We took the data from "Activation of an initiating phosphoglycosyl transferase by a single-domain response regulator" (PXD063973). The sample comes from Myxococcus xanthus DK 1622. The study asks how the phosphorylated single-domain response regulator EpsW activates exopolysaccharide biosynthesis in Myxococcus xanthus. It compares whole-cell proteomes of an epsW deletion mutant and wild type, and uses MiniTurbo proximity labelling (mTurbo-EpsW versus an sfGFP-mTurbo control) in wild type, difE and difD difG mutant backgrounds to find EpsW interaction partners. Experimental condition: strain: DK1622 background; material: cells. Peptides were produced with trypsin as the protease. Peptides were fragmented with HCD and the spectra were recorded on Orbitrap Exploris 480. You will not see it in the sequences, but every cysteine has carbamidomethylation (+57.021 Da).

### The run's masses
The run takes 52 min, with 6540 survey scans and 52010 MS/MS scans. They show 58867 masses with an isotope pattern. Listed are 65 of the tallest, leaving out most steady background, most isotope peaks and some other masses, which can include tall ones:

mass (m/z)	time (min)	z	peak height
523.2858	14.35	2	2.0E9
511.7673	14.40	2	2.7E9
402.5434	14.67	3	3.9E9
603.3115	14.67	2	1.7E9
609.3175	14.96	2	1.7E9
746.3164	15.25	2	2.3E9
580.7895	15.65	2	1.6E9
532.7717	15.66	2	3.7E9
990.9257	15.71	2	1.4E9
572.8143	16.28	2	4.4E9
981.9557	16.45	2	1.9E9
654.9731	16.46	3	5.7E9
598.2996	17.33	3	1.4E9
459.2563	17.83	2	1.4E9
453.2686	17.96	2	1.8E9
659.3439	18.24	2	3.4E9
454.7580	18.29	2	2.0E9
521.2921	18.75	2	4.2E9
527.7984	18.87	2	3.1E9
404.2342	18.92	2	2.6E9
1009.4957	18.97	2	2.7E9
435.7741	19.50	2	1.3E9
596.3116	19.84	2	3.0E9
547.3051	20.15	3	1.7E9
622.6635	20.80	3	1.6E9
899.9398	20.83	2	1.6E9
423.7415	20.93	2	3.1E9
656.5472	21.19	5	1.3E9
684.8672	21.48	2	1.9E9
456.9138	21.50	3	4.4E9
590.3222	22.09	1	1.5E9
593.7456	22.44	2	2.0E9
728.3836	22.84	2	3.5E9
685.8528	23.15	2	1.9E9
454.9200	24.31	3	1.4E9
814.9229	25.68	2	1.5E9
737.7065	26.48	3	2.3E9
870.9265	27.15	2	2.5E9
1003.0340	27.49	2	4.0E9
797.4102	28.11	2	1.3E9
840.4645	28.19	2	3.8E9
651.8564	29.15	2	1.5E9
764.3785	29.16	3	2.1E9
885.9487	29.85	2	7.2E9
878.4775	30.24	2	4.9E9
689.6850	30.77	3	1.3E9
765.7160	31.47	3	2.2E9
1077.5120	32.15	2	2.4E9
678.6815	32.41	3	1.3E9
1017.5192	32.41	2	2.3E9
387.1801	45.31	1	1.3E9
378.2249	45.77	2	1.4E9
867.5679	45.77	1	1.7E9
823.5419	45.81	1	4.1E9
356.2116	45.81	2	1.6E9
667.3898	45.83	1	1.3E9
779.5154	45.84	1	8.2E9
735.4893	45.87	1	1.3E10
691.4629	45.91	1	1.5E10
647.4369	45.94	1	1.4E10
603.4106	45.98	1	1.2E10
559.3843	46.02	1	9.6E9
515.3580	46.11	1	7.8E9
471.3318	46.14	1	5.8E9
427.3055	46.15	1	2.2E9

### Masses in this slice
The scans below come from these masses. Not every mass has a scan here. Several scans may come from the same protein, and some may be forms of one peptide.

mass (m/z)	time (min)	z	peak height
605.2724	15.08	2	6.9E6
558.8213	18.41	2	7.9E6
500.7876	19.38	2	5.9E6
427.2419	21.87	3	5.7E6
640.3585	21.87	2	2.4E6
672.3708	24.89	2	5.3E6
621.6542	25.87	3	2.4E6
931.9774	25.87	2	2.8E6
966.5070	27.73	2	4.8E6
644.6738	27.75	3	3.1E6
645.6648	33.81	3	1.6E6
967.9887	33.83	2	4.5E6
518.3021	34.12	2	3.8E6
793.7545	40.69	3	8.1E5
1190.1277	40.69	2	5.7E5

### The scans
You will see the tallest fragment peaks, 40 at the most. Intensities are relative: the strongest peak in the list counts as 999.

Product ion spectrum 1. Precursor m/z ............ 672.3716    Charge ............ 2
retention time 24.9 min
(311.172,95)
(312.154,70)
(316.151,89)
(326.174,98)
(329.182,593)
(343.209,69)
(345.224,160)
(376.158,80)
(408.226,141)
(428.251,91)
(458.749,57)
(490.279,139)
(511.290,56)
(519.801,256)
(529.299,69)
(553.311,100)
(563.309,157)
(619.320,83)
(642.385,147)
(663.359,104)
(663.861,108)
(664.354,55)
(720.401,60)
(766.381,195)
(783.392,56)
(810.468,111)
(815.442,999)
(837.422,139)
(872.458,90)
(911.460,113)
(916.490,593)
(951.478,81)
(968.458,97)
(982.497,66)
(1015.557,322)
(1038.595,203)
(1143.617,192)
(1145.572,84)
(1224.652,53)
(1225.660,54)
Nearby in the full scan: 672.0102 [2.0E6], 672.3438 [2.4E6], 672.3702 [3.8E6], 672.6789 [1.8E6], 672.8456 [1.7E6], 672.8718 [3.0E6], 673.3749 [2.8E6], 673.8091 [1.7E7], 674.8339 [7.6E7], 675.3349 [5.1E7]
Matched peaks:
y3	343.209
y4	490.279
y5	619.320
y7	815.442
y7^2	408.226
y8	916.490
y8^2	458.749
y9	1015.557
y10	1143.617
b3	329.182
b4	428.251
b5	529.299
y10-H2O^2	563.309
y11-NH3	1225.660
b3-H2O	311.172
b3-NH3	312.154
b5-H2O	511.290
precursor-H2O^2	663.359
precursor-NH3^2	663.861
int. PVE	326.174
Peptide candidates:
#1 TVQVTPVEFPAR | firm, 99%
Protein: Peptidase, S1C (Protease Do) subfamily (MXAN_4433, Q1D419)

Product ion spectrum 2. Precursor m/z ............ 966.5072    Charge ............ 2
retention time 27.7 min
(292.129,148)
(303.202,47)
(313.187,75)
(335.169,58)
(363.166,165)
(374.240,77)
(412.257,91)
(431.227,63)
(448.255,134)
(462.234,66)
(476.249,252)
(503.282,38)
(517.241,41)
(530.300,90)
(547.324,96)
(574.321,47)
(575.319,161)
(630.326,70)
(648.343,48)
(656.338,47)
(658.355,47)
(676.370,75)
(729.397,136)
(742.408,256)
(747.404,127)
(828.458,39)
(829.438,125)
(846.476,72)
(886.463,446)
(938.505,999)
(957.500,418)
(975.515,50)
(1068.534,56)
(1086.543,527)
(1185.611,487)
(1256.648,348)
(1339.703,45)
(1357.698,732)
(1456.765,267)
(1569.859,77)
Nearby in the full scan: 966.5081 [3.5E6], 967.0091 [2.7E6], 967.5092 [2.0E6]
Matched peaks:
y3	303.202
y4	374.240
y5	503.282
y6	574.321
y8	742.408
y9	829.438
y10	886.463
y11	957.500
y12	1086.543
y13	1185.611
y14	1256.648
y15	1357.698
y16	1456.765
y17	1569.859
b3	292.129
b4	363.166
b5	476.249
b6	575.319
b7	676.370
b8	747.404
b9	846.476
b10	975.515
y12-H2O	1068.534
b7-H2O	658.355
b8-H2O	729.397
b9-H2O	828.458
a4	335.169
a5	448.255
a6	547.324
Peptide candidates:
#1 AYGALVTAVEAGSPAAEAGVK | firm, 99%
Protein: Peptidase, S1C (Protease Do) subfamily (MXAN_4433, Q1D419)

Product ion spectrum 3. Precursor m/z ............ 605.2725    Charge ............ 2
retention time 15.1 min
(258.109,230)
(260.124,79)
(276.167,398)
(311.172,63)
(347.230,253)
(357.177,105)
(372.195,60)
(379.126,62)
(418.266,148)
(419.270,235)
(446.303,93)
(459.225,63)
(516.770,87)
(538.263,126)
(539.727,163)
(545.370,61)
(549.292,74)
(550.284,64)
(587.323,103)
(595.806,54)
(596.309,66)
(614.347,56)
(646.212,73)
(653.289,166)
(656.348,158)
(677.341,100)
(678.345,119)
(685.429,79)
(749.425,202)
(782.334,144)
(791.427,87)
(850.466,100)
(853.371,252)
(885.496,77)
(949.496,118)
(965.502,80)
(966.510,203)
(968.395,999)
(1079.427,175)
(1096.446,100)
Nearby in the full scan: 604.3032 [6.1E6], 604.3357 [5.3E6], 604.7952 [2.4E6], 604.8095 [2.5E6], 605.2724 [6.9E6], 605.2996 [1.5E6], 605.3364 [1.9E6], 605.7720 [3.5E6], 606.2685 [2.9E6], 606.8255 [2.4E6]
Matched peaks:
y2	276.167
y4	538.263
y5	653.289
y6	782.334
y7	853.371
y8	968.395
y9	1096.446
b3	357.177
y9-NH3	1079.427
y9-H2O^2	539.727
Peptide candidates:
#1 IQDAEDFDTR | firm, 99%
Protein: Peptidase, S1C (Protease Do) subfamily (MXAN_4433, Q1D419)

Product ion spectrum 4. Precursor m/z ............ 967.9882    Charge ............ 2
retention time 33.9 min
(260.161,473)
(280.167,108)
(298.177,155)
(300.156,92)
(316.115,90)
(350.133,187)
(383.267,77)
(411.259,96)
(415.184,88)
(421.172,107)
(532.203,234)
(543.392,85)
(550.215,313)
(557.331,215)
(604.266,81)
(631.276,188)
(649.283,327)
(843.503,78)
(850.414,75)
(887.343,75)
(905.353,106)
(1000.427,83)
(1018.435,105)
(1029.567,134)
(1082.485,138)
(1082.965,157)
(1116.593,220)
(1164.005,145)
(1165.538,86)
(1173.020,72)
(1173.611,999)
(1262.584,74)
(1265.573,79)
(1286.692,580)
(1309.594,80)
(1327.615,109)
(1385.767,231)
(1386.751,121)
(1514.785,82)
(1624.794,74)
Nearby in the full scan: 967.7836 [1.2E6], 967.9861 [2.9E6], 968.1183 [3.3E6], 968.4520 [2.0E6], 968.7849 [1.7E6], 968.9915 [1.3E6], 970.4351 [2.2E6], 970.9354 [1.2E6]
Matched peaks:
y5	543.392
y8	843.503
y10	1029.567
y11	1116.593
y12	1173.611
y13	1286.692
y14	1385.767
y15	1514.785
b3	350.133
b4	421.172
b5	550.215
b6	649.283
b5-H2O	532.203
b6-H2O	631.276
int. AEV	300.156
int. DAE	316.115
int. DAEV	415.184
Peptide candidates:
#1 SFDAEVIGSDAANDLAVLK | firm, 99%
Protein: Peptidase, S1C (Protease Do) subfamily (MXAN_4433, Q1D419)

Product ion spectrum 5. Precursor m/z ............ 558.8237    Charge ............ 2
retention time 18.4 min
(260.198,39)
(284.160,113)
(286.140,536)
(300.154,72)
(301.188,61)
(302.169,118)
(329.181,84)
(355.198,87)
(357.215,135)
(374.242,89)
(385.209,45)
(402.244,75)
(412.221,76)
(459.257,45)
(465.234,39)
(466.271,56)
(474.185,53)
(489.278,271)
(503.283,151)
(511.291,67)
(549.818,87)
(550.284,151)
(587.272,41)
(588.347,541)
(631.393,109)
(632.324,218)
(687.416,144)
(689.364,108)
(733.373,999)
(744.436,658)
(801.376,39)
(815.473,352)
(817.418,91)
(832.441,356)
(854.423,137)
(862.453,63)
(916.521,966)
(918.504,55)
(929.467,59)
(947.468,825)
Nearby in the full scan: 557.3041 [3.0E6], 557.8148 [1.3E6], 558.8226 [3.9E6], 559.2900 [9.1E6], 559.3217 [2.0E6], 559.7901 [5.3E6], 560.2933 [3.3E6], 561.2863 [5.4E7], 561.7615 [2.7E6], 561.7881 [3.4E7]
Matched peaks:
y4	402.244
y5	489.278
y6	588.347
y7	687.416
y8	744.436
y9	815.473
y10	916.521
b3	302.169
b3-H2O	284.160
b4-H2O	355.198
b5-H2O	412.221
b6-H2O	511.291
precursor-H2O^2	549.818
int. VTAG	329.181
int. VVSA	357.215
Peptide candidates:
#1 TVTAGVVSAVGR | firm, 99%
Protein: Peptidase, S1C (Protease Do) subfamily (MXAN_4433, Q1D419)
Probable second peptide in the scan: GLDVTEENLK (2+, m/z 559.29): y2 260.198, b3 286.140, y3 374.242, b4 385.209, y4 503.283, y5 632.324, y6 733.373, y7 832.441, y8 947.468

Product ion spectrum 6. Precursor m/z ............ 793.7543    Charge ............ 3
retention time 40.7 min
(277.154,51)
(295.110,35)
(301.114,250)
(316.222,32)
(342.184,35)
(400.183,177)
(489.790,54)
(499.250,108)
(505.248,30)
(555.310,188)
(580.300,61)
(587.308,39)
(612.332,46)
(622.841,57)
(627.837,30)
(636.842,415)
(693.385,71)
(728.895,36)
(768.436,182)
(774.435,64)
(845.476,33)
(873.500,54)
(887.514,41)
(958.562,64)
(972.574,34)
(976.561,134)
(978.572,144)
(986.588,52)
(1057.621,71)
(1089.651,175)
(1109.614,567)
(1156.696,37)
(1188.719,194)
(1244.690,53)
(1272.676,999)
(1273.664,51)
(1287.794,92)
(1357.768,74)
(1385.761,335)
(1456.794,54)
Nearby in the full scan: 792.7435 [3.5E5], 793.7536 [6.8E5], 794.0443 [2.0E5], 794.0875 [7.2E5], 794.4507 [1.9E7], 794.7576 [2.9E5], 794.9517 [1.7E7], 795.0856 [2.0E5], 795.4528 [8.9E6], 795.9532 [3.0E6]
Matched peaks:
y10	976.561
y9-H2O	887.514
y11-H2O	1057.621
Peptide candidates:
#1 LGTSSDLMIGETVVAIGSPFGLSK | tentative, 60%
#2 HLALTGRSAPTDEANRTLGELR selected as M+1 | speculative, 5%
Protein: Peptidase, S1C (Protease Do) subfamily (MXAN_4433, Q1D419), if the peptide is right

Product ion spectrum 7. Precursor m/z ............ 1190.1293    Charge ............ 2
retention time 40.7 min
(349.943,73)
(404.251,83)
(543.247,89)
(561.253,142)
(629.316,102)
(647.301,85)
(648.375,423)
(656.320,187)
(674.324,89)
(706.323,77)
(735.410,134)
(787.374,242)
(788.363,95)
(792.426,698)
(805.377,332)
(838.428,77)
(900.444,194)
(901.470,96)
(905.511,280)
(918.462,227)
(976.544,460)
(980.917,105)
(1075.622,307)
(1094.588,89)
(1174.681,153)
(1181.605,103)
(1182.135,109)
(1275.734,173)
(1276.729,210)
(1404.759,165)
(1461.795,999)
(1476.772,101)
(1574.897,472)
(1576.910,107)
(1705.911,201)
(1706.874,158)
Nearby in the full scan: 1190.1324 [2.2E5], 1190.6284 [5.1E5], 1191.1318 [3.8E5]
Matched peaks:
y4	404.251
y6	648.375
y7	735.410
y8	792.426
y9	905.511
y10	976.544
y11	1075.622
y12	1174.681
y13	1275.734
y14	1404.759
y15	1461.795
y16	1574.897
y17	1705.911
b6	561.253
b7	674.324
b8	805.377
b9	918.462
b6-H2O	543.247
b7-H2O	656.320
b8-H2O	787.374
b9-H2O	900.444
precursor-NH3^2	1181.605
y13 iso1	1276.729
Peptide candidates:
#1 LGTSSDLMIGETVVAIGSPFGLSK | firm, 99%
Protein: Peptidase, S1C (Protease Do) subfamily (MXAN_4433, Q1D419)

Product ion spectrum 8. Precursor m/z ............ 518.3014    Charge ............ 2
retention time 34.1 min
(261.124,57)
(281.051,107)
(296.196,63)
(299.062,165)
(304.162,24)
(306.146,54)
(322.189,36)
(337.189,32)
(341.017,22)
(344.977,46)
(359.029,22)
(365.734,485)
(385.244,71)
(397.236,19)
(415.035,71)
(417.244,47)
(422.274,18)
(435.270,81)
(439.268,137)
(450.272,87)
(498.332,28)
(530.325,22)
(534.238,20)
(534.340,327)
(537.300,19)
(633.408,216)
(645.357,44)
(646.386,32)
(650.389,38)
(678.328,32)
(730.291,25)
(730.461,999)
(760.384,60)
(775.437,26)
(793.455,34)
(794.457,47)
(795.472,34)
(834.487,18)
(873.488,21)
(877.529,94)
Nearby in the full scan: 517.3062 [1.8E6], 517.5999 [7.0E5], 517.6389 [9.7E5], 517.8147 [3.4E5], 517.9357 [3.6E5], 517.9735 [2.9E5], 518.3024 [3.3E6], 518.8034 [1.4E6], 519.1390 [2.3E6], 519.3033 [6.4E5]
Matched peaks:
y2	322.189
y3	435.270
y4	534.340
y5	633.408
y6	730.461
y6^2	365.734
y7	877.529
y7^2	439.268
b3	306.146
int. PVV	296.196
Peptide candidates:
#1 SAFPVVLFR | firm, 99%
Protein: Peptidase, S1C (Protease Do) subfamily (MXAN_4433, Q1D419)

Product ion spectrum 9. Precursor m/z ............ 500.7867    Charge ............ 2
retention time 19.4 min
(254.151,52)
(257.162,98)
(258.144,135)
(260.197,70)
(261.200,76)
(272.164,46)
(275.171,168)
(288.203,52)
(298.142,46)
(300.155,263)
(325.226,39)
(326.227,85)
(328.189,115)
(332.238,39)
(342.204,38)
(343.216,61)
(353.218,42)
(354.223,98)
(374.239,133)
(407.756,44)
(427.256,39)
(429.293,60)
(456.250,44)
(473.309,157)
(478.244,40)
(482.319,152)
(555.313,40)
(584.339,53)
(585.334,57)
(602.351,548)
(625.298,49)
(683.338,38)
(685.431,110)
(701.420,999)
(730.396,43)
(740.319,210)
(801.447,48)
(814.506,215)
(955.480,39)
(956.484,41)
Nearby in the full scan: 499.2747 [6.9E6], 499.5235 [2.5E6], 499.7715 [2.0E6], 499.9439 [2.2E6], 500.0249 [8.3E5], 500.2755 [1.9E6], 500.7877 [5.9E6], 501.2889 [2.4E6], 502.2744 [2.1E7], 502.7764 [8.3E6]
Matched peaks:
y2	275.171
y3	374.239
y4	473.309
y5	602.351
y6	701.420
y7	814.506
y7^2	407.756
b3	300.155
y2-H2O	257.162
y2-NH3	258.144
y5-H2O	584.339
a3	272.164
int. VEV	328.189
int. IVE	342.204
int. VEVV	427.256
Peptide candidates:
#1 DAIVEVVQK | firm, 99%
Protein: Peptidase, S1C (Protease Do) subfamily (MXAN_4433, Q1D419)

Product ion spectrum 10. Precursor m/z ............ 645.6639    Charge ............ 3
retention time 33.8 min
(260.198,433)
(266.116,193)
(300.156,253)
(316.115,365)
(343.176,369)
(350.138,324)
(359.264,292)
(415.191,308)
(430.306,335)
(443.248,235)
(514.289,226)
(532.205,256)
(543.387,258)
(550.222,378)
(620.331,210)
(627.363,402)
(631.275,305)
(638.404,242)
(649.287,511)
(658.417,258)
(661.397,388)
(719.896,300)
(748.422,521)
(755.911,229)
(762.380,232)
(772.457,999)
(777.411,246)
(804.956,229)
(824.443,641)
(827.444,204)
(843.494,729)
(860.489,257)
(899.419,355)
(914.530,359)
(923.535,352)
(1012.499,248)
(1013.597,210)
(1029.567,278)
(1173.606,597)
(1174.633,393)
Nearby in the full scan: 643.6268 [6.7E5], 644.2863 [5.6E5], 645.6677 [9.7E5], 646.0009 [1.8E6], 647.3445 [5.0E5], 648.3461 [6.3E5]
Same neutral mass as scan 4, in a different charge state and at about the same time. The peaks in common include scan 4's b3, b5, b6, y5, y8, y10 and y12.
Matched peaks:
y2	260.198
y3	359.264
y4	430.306
y5	543.387
y6	658.417
y7	772.457
y8	843.494
y9	914.530
y10	1029.567
y12	1173.606
b3	350.138
b5	550.222
b6	649.287
b7	762.380
b5-H2O	532.205
b6-H2O	631.275
int. AEV	300.156
int. DAE	316.115
Peptide candidates:
#1 SFDAEVIGSDAANDLAVLK | firm, 99%
Protein: Peptidase, S1C (Protease Do) subfamily (MXAN_4433, Q1D419)

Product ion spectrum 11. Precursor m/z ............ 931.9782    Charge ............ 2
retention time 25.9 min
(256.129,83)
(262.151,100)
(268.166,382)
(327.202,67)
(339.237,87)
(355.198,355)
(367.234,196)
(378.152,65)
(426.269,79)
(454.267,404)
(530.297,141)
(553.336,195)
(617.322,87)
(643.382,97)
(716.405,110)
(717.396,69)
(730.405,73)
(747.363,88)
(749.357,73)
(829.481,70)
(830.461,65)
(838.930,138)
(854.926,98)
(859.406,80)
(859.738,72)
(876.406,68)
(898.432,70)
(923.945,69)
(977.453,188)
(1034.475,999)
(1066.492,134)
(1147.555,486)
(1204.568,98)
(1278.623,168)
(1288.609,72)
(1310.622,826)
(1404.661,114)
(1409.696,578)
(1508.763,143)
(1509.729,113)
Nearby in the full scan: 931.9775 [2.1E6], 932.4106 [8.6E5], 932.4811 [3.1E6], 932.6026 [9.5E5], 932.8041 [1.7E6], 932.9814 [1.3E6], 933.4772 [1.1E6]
Matched peaks:
y2	262.151
y6	747.363
y7	876.406
y8	977.453
y9	1034.475
y10	1147.555
y11	1310.622
y12	1409.696
y13	1508.763
y15^2	838.930
b4	355.198
b5	454.267
b6	553.336
b7	716.405
b8	829.481
a4	327.202
a5	426.269
int. SPA	256.129
int. PAV	268.166
int. PAVV	367.234
int. PAVVY	530.297
int. PAVVYI	643.382
Peptide candidates:
#1 VSPAVVYIGTEQEVESR | firm, 99%
Protein: Peptidase, S1C (Protease Do) subfamily (MXAN_4433, Q1D419)

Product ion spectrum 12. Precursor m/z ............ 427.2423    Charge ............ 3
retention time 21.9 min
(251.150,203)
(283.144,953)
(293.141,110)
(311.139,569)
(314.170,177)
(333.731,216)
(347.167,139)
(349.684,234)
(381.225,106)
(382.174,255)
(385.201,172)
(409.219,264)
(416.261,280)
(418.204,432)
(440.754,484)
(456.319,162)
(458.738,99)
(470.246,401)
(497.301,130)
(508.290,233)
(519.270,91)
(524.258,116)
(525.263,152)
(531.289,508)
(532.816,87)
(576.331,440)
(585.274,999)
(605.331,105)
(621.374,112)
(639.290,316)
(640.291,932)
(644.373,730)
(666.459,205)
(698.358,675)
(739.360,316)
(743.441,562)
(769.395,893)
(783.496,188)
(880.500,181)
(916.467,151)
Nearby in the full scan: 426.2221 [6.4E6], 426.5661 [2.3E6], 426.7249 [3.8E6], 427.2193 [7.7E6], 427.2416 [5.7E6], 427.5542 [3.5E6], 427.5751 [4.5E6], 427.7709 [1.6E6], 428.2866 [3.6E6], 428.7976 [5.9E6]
Matched peaks:
y3	347.167
y4	418.204
y5	531.289
y6	644.373
y7	743.441
y8	880.500
y8^2	440.754
y9^2	497.301
y10^2	532.816
y11^2	576.331
b6-H2O	519.270
int. SAIH	409.219
Peptide candidates:
#1 GASAIHVILADGR | firm, 99%
Protein: Peptidase, S1C (Protease Do) subfamily (MXAN_4433, Q1D419)

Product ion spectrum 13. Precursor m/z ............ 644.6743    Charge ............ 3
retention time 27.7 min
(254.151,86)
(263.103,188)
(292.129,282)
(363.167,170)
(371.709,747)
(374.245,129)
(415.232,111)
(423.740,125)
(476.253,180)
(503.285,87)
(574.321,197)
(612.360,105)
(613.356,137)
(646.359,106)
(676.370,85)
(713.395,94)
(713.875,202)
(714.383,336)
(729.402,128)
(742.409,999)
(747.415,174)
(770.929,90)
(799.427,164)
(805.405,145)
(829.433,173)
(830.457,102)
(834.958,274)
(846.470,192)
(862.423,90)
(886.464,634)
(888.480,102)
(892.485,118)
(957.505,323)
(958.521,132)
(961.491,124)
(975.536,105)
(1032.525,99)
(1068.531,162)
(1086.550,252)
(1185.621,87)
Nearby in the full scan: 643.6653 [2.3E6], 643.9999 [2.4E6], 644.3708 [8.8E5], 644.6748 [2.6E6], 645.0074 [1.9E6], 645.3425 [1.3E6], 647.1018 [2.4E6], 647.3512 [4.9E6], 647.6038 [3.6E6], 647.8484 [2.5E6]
Same neutral mass as scan 2, at another charge and at about the same time. Recurring here: scan 2's y5, y6, y8, y9, y10, y11, y12 and y13.
Matched peaks:
y4	374.245
y5	503.285
y6	574.321
y8	742.409
y8^2	371.709
y9	829.433
y9^2	415.232
y10	886.464
y11	957.505
y12	1086.550
y13	1185.621
b3	292.129
b4	363.167
b5	476.253
b7	676.370
b8	747.415
b9	846.470
b10	975.536
y12-H2O	1068.531
b8-H2O	729.402
Peptide candidates:
#1 AYGALVTAVEAGSPAAEAGVK | firm, 99%
Protein: Peptidase, S1C (Protease Do) subfamily (MXAN_4433, Q1D419)

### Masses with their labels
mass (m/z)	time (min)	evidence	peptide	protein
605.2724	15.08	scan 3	IQDAEDFDTR	Peptidase, S1C (Protease Do) subfamily (Q1D419)
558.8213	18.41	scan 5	TVTAGVVSAVGR	Peptidase, S1C (Protease Do) subfamily (Q1D419)
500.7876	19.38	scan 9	DAIVEVVQK	Peptidase, S1C (Protease Do) subfamily (Q1D419)
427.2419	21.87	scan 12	GASAIHVILADGR	Peptidase, S1C (Protease Do) subfamily (Q1D419)
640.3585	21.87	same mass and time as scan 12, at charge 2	GASAIHVILADGR	Peptidase, S1C (Protease Do) subfamily (Q1D419)
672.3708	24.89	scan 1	TVQVTPVEFPAR	Peptidase, S1C (Protease Do) subfamily (Q1D419)
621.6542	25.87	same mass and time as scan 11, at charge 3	VSPAVVYIGTEQEVESR	Peptidase, S1C (Protease Do) subfamily (Q1D419)
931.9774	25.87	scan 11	VSPAVVYIGTEQEVESR	Peptidase, S1C (Protease Do) subfamily (Q1D419)
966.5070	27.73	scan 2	AYGALVTAVEAGSPAAEAGVK	Peptidase, S1C (Protease Do) subfamily (Q1D419)
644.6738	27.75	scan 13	AYGALVTAVEAGSPAAEAGVK	Peptidase, S1C (Protease Do) subfamily (Q1D419)
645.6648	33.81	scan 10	SFDAEVIGSDAANDLAVLK	Peptidase, S1C (Protease Do) subfamily (Q1D419)
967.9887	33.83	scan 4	SFDAEVIGSDAANDLAVLK	Peptidase, S1C (Protease Do) subfamily (Q1D419)
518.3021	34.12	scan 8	SAFPVVLFR	Peptidase, S1C (Protease Do) subfamily (Q1D419)
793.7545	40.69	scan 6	LGTSSDLMIGETVVAIGSPFGLSK (uncertain)	Peptidase, S1C (Protease Do) subfamily (Q1D419), if the peptide is right
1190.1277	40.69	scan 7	LGTSSDLMIGETVVAIGSPFGLSK	Peptidase, S1C (Protease Do) subfamily (Q1D419)

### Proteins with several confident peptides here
- Scans 1, 2, 3, 4, 5, 7, 8, 9, 10, 11, 12 and 13: 10 peptides of Peptidase, S1C (Protease Do) subfamily (MXAN_4433, Q1D419). These scans cover residues 30-55, 103-134, 146-181, 278-298, 311-320, 328-336 and 342-353 of its 448 residues. Scan 6 may belong here too.